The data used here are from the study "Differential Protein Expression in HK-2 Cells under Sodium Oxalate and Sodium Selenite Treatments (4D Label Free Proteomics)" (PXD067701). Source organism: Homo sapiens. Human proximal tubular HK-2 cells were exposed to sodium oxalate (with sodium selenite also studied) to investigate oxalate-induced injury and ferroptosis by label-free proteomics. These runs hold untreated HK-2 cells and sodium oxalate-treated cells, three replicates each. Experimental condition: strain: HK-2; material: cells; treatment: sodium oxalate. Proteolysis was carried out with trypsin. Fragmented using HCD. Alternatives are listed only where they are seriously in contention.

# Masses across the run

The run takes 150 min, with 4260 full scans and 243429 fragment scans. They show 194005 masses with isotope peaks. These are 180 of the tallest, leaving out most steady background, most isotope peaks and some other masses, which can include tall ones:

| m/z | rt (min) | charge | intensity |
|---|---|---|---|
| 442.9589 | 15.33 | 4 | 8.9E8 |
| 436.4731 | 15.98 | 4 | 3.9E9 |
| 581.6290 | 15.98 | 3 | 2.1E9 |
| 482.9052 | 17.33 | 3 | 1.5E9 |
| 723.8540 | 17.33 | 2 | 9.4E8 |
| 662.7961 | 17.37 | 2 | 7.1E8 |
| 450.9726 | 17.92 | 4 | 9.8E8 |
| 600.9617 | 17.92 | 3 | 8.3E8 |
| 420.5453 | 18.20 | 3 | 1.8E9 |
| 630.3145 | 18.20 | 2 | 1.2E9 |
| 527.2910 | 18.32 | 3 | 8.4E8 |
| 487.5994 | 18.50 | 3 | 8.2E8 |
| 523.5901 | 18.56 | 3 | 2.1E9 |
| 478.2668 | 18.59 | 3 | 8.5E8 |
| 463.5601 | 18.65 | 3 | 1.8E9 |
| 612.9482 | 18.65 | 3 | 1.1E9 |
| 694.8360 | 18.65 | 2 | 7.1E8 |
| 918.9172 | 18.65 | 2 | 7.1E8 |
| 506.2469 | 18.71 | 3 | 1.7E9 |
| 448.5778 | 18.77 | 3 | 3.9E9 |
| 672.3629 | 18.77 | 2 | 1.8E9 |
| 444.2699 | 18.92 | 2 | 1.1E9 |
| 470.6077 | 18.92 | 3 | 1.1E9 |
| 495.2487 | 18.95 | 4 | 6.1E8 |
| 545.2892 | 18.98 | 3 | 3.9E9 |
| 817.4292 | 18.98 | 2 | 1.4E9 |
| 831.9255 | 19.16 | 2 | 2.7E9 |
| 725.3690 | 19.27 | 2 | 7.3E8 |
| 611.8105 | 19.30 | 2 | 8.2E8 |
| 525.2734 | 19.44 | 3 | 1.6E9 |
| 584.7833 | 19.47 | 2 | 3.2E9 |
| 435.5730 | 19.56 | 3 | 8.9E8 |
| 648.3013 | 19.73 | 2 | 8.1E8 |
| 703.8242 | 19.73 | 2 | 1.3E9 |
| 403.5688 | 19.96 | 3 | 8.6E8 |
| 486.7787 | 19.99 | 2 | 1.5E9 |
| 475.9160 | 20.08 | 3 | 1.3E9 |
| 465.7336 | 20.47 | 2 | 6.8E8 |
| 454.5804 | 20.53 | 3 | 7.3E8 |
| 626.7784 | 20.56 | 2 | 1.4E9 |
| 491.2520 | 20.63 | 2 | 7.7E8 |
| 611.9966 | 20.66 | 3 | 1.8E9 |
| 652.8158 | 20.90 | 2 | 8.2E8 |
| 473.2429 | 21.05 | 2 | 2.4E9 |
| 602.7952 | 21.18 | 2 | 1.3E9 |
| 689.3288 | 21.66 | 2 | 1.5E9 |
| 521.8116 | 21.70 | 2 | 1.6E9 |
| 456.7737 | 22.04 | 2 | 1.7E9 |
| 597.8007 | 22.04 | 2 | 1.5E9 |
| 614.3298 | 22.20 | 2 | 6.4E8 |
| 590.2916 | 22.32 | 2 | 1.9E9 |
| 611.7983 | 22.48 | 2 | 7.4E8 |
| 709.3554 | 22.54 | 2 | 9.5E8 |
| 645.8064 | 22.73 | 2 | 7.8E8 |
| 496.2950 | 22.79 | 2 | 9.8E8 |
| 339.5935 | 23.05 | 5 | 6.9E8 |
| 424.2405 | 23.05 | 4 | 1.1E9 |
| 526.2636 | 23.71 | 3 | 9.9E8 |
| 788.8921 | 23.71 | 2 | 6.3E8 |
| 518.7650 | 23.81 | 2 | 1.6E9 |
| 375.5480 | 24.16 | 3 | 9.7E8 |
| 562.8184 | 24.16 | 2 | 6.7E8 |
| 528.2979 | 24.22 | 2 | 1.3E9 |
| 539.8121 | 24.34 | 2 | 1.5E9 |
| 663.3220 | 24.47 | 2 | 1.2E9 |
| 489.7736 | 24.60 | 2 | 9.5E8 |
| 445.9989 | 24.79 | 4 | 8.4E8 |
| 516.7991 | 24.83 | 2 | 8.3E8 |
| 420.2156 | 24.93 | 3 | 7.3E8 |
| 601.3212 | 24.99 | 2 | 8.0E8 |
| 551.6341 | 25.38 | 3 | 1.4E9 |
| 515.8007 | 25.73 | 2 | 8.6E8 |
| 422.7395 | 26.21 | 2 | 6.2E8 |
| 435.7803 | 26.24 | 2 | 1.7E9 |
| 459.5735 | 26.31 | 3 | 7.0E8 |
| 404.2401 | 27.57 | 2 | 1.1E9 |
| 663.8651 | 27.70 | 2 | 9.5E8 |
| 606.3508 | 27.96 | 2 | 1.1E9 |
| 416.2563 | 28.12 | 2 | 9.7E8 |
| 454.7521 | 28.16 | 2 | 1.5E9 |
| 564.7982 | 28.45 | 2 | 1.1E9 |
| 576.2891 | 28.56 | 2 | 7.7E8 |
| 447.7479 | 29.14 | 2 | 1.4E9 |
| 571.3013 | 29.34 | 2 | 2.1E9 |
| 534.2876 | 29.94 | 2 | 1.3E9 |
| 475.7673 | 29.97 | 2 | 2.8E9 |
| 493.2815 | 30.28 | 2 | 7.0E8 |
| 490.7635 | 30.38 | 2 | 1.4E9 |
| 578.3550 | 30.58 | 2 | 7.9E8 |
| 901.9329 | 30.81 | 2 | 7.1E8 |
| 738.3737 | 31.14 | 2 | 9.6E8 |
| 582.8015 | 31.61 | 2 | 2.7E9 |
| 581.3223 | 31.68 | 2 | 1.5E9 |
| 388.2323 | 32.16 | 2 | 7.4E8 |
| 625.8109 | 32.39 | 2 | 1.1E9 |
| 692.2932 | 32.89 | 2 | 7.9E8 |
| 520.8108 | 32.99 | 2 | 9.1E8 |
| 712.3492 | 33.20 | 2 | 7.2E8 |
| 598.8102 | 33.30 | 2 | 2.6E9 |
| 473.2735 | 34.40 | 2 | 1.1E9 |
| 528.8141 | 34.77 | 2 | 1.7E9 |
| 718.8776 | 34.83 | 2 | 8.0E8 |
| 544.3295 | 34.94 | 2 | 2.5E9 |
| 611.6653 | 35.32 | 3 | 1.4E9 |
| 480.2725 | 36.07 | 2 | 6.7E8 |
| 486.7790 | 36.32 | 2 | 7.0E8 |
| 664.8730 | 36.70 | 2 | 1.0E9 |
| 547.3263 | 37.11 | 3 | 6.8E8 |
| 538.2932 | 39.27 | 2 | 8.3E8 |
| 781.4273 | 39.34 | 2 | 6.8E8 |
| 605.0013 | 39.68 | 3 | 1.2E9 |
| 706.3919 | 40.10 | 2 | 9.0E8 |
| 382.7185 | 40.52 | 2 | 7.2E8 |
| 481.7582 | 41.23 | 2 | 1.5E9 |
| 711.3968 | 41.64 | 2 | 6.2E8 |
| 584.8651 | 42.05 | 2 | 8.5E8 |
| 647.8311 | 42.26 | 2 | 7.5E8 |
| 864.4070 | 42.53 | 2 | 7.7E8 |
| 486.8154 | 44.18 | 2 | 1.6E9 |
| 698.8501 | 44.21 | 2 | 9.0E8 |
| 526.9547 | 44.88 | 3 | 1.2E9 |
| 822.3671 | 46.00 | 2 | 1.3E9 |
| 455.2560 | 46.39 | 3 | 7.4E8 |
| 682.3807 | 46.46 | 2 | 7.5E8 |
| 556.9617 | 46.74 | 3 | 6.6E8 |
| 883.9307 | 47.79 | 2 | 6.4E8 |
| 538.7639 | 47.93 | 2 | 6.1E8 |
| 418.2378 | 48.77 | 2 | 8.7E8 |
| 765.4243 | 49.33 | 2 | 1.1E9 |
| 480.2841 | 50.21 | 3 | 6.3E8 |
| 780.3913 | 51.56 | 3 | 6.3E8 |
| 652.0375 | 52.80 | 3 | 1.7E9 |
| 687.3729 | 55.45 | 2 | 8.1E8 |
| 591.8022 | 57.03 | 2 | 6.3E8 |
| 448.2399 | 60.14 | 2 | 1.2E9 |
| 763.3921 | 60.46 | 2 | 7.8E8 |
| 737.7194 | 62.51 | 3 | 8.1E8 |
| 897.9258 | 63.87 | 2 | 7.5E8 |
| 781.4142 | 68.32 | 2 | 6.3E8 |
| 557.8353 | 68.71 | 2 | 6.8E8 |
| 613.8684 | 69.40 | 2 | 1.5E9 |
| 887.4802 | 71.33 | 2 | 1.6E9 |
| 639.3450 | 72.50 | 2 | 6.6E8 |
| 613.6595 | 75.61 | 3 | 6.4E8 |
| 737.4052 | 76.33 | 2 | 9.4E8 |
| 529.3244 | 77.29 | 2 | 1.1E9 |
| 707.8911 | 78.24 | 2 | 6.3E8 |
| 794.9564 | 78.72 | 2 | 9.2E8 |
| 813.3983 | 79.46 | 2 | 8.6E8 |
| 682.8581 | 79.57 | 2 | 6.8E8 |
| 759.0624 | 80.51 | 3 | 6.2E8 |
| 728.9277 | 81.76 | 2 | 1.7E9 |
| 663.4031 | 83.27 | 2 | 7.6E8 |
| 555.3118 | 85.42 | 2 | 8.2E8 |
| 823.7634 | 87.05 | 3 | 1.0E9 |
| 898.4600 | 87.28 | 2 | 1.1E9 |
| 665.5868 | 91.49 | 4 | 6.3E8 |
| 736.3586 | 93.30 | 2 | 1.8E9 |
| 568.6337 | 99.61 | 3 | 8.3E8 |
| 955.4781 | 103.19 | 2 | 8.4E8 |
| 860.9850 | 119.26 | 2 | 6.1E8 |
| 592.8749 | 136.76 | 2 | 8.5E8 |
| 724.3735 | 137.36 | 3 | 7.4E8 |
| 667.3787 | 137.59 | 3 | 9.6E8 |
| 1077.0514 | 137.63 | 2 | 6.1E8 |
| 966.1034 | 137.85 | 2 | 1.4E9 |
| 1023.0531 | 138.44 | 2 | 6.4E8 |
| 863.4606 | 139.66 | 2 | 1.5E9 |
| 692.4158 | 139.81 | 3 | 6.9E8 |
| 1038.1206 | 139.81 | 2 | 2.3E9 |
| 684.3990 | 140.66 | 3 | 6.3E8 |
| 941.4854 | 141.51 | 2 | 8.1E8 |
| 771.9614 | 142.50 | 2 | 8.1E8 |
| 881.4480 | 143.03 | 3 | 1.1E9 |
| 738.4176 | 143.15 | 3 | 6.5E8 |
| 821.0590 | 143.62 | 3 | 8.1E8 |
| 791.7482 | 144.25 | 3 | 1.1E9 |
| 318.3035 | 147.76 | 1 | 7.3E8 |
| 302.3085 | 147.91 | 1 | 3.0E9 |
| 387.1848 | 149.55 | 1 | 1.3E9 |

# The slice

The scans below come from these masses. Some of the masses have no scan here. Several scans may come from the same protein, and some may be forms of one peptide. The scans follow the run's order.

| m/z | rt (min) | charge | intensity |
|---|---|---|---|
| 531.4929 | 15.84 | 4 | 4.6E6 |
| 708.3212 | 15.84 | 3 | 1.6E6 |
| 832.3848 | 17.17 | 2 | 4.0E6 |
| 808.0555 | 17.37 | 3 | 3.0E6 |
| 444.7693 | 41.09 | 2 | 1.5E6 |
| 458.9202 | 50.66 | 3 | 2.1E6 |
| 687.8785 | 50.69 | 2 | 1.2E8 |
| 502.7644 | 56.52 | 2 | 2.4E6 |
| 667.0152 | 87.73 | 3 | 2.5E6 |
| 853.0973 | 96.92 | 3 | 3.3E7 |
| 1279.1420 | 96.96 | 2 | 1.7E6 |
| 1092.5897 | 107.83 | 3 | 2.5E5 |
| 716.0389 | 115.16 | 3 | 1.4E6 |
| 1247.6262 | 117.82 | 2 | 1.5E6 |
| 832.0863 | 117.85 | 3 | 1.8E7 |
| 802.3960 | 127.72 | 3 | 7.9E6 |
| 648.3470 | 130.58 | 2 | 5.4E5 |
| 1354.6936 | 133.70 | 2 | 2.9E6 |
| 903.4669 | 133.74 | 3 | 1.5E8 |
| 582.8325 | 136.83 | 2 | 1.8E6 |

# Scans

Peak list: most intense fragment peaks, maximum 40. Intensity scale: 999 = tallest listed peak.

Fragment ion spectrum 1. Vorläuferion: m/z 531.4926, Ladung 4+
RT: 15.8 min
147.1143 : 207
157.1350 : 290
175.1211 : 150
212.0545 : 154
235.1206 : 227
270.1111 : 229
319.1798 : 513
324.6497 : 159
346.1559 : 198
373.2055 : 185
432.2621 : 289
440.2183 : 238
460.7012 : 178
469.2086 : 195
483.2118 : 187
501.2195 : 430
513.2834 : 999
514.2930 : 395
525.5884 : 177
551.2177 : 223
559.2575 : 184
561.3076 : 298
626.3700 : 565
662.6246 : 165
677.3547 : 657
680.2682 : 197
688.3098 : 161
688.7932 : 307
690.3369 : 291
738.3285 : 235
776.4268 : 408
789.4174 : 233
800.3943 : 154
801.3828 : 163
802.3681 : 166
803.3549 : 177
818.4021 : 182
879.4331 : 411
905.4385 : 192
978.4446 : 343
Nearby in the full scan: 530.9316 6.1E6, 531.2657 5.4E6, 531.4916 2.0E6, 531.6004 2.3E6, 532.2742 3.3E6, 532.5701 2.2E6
Peaks accounted for: 175.12 = y1 +R | 319.18 = y3 +GS | 432.26 = y4 +I | 561.31 = y5 +E | 690.34 = y6 +E | 818.40 = y7 +Q | 978.44 = y8 +C(cam) | 688.79 = y11²⁺ +C(cam)TH | 738.33 = y12²⁺ +V | 662.62 = y16³⁺ | 235.12 = b2 +HP | 501.22 = b4 +EH | 324.65 = b5²⁺ +F | 800.39 = y7-H2O | 801.38 = y7-NH3 | 680.27 = y11-NH3²⁺ | 803.35 = y13-NH3²⁺ | 346.16 = b3-H2O | 483.21 = b4-H2O
Rank 1: HPEHFVC(cam)THC(cam)QEEIGSR (99%)

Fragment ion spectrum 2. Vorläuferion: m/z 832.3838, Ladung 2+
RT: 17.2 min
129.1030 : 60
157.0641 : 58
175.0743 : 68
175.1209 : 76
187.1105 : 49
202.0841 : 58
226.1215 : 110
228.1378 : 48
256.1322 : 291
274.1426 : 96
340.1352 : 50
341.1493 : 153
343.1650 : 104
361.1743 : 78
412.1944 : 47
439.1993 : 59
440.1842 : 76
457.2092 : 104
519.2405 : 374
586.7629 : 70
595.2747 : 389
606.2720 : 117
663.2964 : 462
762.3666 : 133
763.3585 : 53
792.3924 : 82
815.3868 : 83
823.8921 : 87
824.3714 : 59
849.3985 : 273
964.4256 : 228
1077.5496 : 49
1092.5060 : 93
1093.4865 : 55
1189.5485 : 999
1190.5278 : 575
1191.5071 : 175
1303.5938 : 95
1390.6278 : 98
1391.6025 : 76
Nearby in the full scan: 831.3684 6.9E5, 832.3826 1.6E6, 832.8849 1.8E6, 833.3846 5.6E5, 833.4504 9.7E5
Peaks accounted for: 175.12 = y1 +R | 519.24 = y4 +PC(cam)S | 606.27 = y5 +S | 663.30 = y6 +G | 762.37 = y7 +V | 849.40 = y8 +S | 964.43 = y9 +D | 1189.55 = y11 +PQ | 595.27 = y11²⁺ | 1303.59 = y12 +N | 1390.63 = y13 +S | 175.07 = b2 +SS | 274.14 = b3 +V | 361.17 = b4 +S | 586.76 = y11-NH3²⁺ | 157.06 = b2-H2O | 256.13 = b3-H2O | 343.17 = b4-H2O | 457.21 = b5-H2O | 187.11 = internal SV | 202.08 = internal SN | 226.12 = internal PQ | 341.15 = internal PQD
Rank 1: SSVSNPQDSVGSPC(cam)SR (99%)

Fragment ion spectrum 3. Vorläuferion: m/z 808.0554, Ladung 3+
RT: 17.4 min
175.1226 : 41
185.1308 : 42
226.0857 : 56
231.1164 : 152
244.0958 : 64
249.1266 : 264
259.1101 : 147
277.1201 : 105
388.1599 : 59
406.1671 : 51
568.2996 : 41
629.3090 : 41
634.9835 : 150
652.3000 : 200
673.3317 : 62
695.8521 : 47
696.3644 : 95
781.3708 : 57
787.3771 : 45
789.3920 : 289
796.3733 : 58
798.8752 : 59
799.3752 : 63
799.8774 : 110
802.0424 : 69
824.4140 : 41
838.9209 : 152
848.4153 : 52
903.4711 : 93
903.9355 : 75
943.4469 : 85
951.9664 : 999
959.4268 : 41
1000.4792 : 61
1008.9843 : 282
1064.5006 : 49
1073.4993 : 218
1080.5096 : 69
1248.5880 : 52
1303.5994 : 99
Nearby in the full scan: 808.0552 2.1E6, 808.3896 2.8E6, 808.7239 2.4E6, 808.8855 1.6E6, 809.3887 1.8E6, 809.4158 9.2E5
Peaks accounted for: 175.12 = y1 +R | 568.30 = y4 +HQQ | 696.36 = y5 +Q | 824.41 = y6 +Q | 1080.51 = y8 +QQ | 789.39 = y12²⁺ | 838.92 = y13²⁺ +V | 951.97 = y15²⁺ +PE | 1008.98 = y16²⁺ +N | 1073.50 = y17²⁺ +E | 277.12 = b2 +EF | 406.17 = b3 +E | 799.88 = b13²⁺ | 943.45 = y15-NH3²⁺ | 1000.48 = y16-NH3²⁺ | 1064.50 = y17-H2O²⁺ | 259.11 = b2-H2O | 388.16 = b3-H2O | 249.13 = a2 | 802.04 = precursor-H2O³⁺ | 226.09 = internal EN-H2O | 244.10 = internal EN
Rank 1: EFENPEVPREDQQQQHQQR (99%)

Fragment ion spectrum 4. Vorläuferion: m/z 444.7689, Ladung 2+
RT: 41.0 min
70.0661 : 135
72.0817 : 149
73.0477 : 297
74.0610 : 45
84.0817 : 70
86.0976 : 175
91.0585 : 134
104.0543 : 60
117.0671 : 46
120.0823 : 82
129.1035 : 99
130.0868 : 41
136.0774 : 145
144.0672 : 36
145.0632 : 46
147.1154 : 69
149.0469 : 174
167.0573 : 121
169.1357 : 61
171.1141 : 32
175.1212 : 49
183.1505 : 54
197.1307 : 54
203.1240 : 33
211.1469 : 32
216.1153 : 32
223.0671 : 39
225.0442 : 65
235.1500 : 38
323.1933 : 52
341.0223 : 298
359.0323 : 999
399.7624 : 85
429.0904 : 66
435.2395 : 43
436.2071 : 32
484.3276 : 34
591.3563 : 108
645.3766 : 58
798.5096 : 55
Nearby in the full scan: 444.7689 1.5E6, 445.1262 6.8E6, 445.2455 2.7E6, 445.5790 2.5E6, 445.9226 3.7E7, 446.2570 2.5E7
Peaks accounted for: 147.12 = y1 +K | 591.36 = y5 | 129.10 = y1-H2O | 130.09 = y1-NH3 | 74.06 = a1 | 171.11 = a2 | 70.07 = P immonium | 72.08 = V immonium | 84.08 = K-NH3 immonium | 86.10 = L/I immonium | 120.08 = F immonium
Rank 1: TPVPLFSK (30%)

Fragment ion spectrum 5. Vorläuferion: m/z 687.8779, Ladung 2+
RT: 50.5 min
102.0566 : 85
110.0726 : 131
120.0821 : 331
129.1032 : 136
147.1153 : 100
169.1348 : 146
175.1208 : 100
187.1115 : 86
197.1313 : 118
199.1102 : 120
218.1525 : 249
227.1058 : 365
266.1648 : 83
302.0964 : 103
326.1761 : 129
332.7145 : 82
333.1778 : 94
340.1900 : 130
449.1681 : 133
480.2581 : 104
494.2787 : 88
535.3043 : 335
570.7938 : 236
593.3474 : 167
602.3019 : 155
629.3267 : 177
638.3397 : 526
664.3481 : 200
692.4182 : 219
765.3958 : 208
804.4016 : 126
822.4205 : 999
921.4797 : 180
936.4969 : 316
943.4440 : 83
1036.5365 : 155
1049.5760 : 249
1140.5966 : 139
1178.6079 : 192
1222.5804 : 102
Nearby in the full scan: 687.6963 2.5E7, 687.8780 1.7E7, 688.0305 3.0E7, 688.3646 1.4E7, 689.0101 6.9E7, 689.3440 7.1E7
Peaks accounted for: 147.12 = y1 +K | 218.15 = y2 +A | 333.18 = y3 +D | 480.26 = y4 +F | 936.50 = y8 | 1049.58 = y9 +L | 1178.61 = y10 +E | 638.34 = y11²⁺ +P | 197.13 = b2 +VP | 326.18 = b3 +E | 129.10 = y1-H2O | 629.33 = y11-H2O²⁺ | 169.13 = a2 | 340.19 = internal PEL | 102.06 = E immonium | 120.08 = F immonium
Rank 1: VPELTQQVFDAK (99%)

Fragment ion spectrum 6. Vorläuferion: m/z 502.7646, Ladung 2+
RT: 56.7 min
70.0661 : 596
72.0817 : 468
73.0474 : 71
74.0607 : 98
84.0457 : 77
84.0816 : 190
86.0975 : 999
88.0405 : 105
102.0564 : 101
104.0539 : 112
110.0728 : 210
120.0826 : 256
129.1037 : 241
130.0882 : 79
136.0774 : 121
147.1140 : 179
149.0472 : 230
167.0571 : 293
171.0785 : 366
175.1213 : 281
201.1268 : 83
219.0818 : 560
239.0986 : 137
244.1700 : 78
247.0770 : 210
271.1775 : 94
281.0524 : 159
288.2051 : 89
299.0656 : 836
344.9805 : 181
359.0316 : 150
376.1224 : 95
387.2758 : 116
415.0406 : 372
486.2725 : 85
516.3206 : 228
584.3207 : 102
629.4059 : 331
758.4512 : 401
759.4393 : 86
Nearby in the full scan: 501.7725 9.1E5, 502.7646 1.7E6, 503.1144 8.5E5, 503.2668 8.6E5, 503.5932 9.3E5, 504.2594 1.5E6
Peaks accounted for: 175.12 = y1 +R | 288.21 = y2 +L | 387.28 = y3 +V | 516.32 = y4 +E | 629.41 = y5 +L | 758.45 = y6 +E | 247.08 = b2 +DM | 376.12 = b3 +E | 271.18 = y2-NH3 | 88.04 = a1 | 219.08 = a2 | 72.08 = V immonium | 84.05 = E-H2O immonium | 86.10 = L/I immonium | 102.06 = E immonium | 104.05 = M immonium
Rank 1: DMELEVLR (99%)

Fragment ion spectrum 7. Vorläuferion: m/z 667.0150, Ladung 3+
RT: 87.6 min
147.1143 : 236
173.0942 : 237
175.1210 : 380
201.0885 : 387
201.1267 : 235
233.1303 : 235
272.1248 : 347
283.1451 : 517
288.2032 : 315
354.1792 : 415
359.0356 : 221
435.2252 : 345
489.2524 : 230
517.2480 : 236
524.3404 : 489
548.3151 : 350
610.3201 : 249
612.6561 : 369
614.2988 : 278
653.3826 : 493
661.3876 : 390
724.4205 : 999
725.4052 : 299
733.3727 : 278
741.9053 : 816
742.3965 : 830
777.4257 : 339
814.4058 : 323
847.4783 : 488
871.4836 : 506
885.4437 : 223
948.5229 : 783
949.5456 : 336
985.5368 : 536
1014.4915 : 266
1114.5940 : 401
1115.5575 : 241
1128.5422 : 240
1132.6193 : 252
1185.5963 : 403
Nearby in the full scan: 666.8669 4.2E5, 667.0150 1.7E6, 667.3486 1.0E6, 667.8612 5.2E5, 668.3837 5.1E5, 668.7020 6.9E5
Peaks accounted for: 175.12 = y1 +R | 288.20 = y2 +L | 524.34 = y4 +HV | 653.38 = y5 +E | 724.42 = y6 +A | 871.48 = y7 +F | 985.54 = y8 +N | 1114.59 = y9 +E | 1185.60 = y10 +A | 741.91 = y13²⁺ +PSL | 777.43 = y14²⁺ +A | 612.66 = y17³⁺ +PGQ | 517.25 = b5 | 614.30 = b6 +P | 814.41 = b8 +SL | 885.44 = b9 +A | 1014.49 = b10 +E | 1128.54 = b11 +N | 733.37 = y13-NH3²⁺ | 233.13 = a2 | 489.25 = a5 | 283.15 = internal PGQ | 354.18 = internal PGQA
Rank 1: YPGQAPSLAENFAEHVLR (99%)

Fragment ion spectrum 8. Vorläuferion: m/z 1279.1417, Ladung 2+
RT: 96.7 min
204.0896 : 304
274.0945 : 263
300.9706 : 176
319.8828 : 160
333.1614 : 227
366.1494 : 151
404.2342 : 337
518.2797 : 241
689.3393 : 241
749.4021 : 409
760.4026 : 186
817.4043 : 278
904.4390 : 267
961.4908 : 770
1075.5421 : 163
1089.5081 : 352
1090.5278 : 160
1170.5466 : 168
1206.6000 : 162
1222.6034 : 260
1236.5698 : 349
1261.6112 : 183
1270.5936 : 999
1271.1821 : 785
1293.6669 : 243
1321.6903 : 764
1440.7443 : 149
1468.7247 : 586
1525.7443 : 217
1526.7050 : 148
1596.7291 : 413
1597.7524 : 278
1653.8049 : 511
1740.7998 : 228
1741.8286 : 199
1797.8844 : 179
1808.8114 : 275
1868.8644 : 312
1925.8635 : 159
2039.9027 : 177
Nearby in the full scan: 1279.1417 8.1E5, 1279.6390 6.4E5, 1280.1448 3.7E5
Peaks accounted for: 404.23 = y3 +WAK | 518.28 = y4 +N | 689.34 = y6 +GN | 817.40 = y8 +GA | 904.44 = y9 +S | 1089.51 = y11 +GQ | 1236.57 = y12 +F | 1596.73 = y15 +NFV | 1808.81 = y17 +PD | 333.16 = b3 +FGQ | 749.40 = b6 +IFR | 961.49 = b8 +PD | 1075.54 = b9 +N | 1222.60 = b10 +F | 1321.69 = b11 +V | 1468.72 = b12 +F | 1525.74 = b13 +G | 1653.80 = b14 +Q | 1797.88 = b16 +SG | 1170.55 = b21²⁺ | 1440.74 = a12 | 1270.59 = precursor-NH3²⁺
Rank 1: FGQIFRPDNFVFGQSGAGNNWAK (99%)

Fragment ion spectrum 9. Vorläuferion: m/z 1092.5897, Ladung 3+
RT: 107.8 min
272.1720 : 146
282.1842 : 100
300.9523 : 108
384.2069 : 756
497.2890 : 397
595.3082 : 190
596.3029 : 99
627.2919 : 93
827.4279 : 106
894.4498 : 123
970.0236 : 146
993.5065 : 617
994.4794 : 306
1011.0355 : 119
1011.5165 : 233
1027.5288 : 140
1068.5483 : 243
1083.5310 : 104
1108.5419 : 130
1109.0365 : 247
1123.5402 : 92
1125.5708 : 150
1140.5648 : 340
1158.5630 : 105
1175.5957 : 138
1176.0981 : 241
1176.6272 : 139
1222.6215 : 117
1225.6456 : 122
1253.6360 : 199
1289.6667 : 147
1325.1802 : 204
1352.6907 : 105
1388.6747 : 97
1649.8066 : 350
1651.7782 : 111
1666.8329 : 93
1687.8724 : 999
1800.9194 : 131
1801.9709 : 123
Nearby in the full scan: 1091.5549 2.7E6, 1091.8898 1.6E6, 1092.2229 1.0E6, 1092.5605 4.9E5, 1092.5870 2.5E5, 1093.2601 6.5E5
Peaks accounted for: 272.17 = y2 +PR | 595.31 = y4 +WH | 993.51 = y8 | 1140.56 = y9 +F | 1253.64 = y10 +L | 1352.69 = y11 +V | 1011.04 = y18²⁺ | 1068.55 = y19²⁺ +N(deam) | 1175.60 = y21²⁺ +TL | 827.43 = b8 | 1027.53 = b10 +VT | 1123.54 = y9-NH3 | 282.18 = b3-H2O | 1176.10 = y21²⁺ 13C
Rank 1: LSVEAQAQVTLN(deam)GVSKPEAVLFPVSDWHPR (40%)

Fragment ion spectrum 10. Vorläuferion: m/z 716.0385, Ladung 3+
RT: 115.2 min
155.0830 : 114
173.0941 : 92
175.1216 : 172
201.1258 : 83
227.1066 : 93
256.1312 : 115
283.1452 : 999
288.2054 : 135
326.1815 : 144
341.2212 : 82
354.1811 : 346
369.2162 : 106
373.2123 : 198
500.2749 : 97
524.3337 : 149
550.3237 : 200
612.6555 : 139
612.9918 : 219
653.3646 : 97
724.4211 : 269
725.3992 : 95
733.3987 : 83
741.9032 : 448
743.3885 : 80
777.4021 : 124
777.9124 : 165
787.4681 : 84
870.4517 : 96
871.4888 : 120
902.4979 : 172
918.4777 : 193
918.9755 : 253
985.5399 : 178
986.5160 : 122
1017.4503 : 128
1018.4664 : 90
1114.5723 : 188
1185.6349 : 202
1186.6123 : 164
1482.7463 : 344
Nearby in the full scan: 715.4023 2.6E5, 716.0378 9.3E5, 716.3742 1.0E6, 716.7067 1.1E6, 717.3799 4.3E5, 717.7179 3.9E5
Compared with scan 7, this peptide measures about 147.07 Da heavier. Recurring here: scan 7's y2, y4, y6, y7, y8, y9, y13²⁺ and y17³⁺.
Peaks accounted for: 175.12 = y1 +R | 288.21 = y2 +L | 524.33 = y4 +HV | 653.36 = y5 +E | 724.42 = y6 +A | 871.49 = y7 +F | 985.54 = y8 +N | 1114.57 = y9 +E | 1482.75 = y13 | 741.90 = y13²⁺ | 777.40 = y14²⁺ +A | 918.48 = y17²⁺ +PGQ | 612.66 = y17³⁺ | 283.15 = a2 | 155.08 = internal PG | 201.13 = internal SL | 256.13 = internal APS | 354.18 = internal PGQA | 369.22 = internal APSL | 612.99 = y17³⁺ 13C | 918.98 = y17²⁺ 13C
Rank 1: FYPGQAPSLAENFAEHVLR (99%)

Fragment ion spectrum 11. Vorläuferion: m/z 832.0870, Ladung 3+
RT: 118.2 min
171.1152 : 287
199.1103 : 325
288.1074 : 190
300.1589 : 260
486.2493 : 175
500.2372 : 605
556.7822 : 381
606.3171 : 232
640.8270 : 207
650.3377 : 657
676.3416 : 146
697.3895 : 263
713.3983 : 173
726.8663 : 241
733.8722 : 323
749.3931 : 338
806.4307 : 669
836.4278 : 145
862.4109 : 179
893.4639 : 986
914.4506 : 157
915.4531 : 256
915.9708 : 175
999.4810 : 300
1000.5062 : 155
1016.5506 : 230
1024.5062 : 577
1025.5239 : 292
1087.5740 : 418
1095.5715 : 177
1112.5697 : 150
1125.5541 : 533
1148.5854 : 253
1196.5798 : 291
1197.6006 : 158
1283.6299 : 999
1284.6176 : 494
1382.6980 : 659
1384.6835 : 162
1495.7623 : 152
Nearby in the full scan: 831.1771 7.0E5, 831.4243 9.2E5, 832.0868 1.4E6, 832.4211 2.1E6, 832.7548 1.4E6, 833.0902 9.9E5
Peaks accounted for: 650.34 = y5 | 806.43 = y7 +GV | 893.46 = y8 +S | 1024.51 = y9 +M | 1125.55 = y10 +T | 1196.58 = y11 +A | 1283.63 = y12 +S | 1382.70 = y13 +V | 1148.59 = y21²⁺ | 199.11 = b2 +TP | 300.16 = b3 +T | 862.41 = b8 | 500.24 = b9²⁺ +H | 556.78 = b10²⁺ +L | 606.32 = b11²⁺ +V | 640.83 = b12-H2O²⁺ | 676.34 = b13-H2O²⁺ | 726.87 = b14-H2O²⁺ | 914.45 = b18-NH3²⁺ | 171.12 = a2
Rank 1: TPTYGDLNHLVSATMSGVTTC(cam)LR (99%)

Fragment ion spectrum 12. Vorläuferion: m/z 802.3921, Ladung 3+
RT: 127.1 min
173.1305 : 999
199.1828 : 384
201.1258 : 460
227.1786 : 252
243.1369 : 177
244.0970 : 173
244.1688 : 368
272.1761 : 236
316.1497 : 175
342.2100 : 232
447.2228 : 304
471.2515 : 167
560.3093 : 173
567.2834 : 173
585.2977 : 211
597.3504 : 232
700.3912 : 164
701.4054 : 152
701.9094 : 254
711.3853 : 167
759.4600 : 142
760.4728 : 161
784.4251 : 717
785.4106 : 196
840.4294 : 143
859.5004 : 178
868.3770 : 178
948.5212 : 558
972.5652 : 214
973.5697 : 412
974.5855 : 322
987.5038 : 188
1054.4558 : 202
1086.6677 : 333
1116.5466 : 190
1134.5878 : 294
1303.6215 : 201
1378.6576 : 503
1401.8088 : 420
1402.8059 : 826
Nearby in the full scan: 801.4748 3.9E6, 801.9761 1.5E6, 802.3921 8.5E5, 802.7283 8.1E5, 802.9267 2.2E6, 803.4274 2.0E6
Peaks accounted for: 272.18 = y2 +PR | 597.35 = y5 +PEV | 711.39 = y6 +N | 840.43 = y7 +E | 987.50 = y8 +F | 1116.55 = y9 +E | 244.10 = b3 +GGE
Rank 1: GGEADNLDEFLKEFENPEVPR (90%)

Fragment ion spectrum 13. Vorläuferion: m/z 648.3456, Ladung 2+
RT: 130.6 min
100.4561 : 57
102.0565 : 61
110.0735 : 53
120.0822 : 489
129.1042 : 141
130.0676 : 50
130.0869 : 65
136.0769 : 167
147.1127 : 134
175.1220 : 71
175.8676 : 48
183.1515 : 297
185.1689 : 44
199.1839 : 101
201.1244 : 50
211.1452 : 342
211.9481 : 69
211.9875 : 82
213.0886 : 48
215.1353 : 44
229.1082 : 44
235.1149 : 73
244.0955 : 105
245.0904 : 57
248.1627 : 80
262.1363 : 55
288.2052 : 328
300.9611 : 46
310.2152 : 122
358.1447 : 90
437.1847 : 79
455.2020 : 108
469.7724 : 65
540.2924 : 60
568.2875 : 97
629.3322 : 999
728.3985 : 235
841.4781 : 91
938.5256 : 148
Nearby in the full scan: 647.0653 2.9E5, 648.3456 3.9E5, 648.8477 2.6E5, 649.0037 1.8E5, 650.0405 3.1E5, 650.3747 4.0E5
Peaks accounted for: 175.12 = y1 +R | 288.21 = y2 +L | 629.33 = y5 +PED | 728.40 = y6 +V | 841.48 = y7 +L | 938.53 = y8 +P | 469.77 = y8²⁺ | 358.14 = b3 +C(pyrocam)LT | 455.20 = b4 +P | 568.29 = b5 +L | 437.18 = b4-H2O | 540.29 = a5 | 183.15 = internal PL-CO | 211.15 = internal PL | 310.22 = internal PLV | 102.06 = E immonium
Rank 1: C(pyrocam)LTPLVPEDLR (65%)

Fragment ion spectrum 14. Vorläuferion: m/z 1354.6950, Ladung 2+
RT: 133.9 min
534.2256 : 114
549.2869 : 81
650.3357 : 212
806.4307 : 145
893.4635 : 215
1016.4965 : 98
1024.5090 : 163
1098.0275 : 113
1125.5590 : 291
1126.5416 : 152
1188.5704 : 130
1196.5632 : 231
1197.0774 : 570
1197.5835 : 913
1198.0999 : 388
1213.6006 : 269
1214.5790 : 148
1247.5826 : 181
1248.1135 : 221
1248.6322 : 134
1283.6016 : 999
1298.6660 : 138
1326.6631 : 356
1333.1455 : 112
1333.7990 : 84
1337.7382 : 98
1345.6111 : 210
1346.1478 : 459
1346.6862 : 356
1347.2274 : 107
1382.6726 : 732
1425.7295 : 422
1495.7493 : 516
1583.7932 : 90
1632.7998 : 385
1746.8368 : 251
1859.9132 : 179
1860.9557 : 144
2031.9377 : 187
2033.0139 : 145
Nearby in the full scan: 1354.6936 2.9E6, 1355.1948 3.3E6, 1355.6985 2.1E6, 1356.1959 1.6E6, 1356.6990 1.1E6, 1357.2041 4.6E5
Compared with scan 11, the neutral mass is about 214.14 Da heavier. The peaks in common include that scan's y5, y7, y8, y9, y10, y11, y12 and y13.
Peaks accounted for: 549.29 = y4 | 650.34 = y5 +T | 806.43 = y7 +GV | 893.46 = y8 +S | 1024.51 = y9 +M | 1125.56 = y10 +T | 1196.56 = y11 +A | 1283.60 = y12 +S | 1382.67 = y13 +V | 1495.75 = y14 +L | 1632.80 = y15 +H | 1746.84 = y16 +N | 1859.91 = y17 +L | 1016.50 = y19²⁺ +GD | 1098.03 = y20²⁺ +Y | 1197.08 = y22²⁺ +PT | 1247.58 = y23²⁺ +T | 1213.60 = b11 | 1326.66 = b12 +L | 1425.73 = b13 +V | 1583.79 = b15 +SA | 1188.57 = y22-NH3²⁺ | 1298.67 = a12 | 1346.15 = precursor-NH3²⁺ | 1197.58 = y22²⁺ 13C
Rank 1: LTTPTYGDLNHLVSATMSGVTTC(cam)LR (99%)

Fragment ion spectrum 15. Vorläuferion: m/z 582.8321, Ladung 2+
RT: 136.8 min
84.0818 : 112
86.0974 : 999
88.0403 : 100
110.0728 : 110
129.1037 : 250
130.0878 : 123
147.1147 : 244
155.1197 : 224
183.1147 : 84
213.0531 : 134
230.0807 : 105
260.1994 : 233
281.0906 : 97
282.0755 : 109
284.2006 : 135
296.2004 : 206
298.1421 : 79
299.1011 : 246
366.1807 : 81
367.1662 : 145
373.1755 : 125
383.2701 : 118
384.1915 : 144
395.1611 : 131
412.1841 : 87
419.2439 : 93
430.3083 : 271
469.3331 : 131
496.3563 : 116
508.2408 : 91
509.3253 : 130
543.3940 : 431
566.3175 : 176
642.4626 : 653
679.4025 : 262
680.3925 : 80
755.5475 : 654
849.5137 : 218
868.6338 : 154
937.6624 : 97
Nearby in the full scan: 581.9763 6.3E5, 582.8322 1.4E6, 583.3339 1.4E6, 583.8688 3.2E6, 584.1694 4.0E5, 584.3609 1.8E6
Peaks accounted for: 419.24 = y3 +PFR | 566.32 = y4 +F | 679.40 = y5 +L | 849.51 = y7 +GI | 373.18 = b4 | 298.14 = b3-H2O | 88.04 = a1 | 284.20 = internal LGI | 86.10 = L/I immonium
Rank 1: DSLGILFPFR (90%)

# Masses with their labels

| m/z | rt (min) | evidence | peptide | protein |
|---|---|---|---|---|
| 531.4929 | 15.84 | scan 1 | HPEHFVC(cam)THC(cam)QEEIGSR | PXN |
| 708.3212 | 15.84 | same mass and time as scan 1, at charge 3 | HPEHFVC(cam)THC(cam)QEEIGSR | PXN |
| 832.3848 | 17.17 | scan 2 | SSVSNPQDSVGSPC(cam)SR | PXN |
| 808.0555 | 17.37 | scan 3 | EFENPEVPREDQQQQHQQR | RAD21 |
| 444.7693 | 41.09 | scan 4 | TPVPLFSK (only a guess) | GAK, if the peptide is right |
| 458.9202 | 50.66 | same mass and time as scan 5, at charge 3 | VPELTQQVFDAK | TUBB |
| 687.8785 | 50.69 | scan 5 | VPELTQQVFDAK | TUBB |
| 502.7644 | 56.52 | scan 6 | DMELEVLR | PEPD |
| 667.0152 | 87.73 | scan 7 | YPGQAPSLAENFAEHVLR | BCS1L |
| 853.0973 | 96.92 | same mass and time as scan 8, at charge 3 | FGQIFRPDNFVFGQSGAGNNWAK | TUBB (or a close relative) |
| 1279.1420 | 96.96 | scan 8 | FGQIFRPDNFVFGQSGAGNNWAK | TUBB (or a close relative) |
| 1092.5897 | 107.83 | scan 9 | LSVEAQAQVTLN(deam)GVSKPEAVLFPVSDWHPR (only a guess) | ITGA5, if the peptide is right |
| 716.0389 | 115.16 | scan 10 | FYPGQAPSLAENFAEHVLR | BCS1L |
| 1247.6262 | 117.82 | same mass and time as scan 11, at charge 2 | TPTYGDLNHLVSATMSGVTTC(cam)LR | TUBB (or a close relative) |
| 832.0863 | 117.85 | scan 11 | TPTYGDLNHLVSATMSGVTTC(cam)LR | TUBB (or a close relative) |
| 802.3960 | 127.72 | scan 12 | GGEADNLDEFLKEFENPEVPR | RAD21 |
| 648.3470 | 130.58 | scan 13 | C(pyrocam)LTPLVPEDLR (uncertain) | RAD21, if the peptide is right |
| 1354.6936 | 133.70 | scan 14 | LTTPTYGDLNHLVSATMSGVTTC(cam)LR | TUBB (or a close relative) |
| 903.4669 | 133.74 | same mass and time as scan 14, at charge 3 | LTTPTYGDLNHLVSATMSGVTTC(cam)LR | TUBB (or a close relative) |
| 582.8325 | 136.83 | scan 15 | DSLGILFPFR | SALL1 |

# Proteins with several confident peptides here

- Scans 1 and 2: 2 peptides of Paxillin (PXN, P49023). These scans cover residues 95-110 and 378-394 of its 591 residues.
- Scans 3 and 12: 2 peptides of Double-strand-break repair protein rad21 homolog (RAD21, O60216). These scans cover residues 407-437 of its 631 residues. Scan 13 may belong here too.
- Scans 5, 8, 11 and 14: 4 peptides of Tubulin beta chain (TUBB, P07437). These scans cover residues 81-103, 217-241 and 286-297 of its 444 residues. 3 of the peptides could also come from a close relative.
- Scans 7 and 10: 2 peptides of Mitochondrial chaperone BCS1 (BCS1L, Q9Y276). These scans cover residues 368-386 of its 419 residues.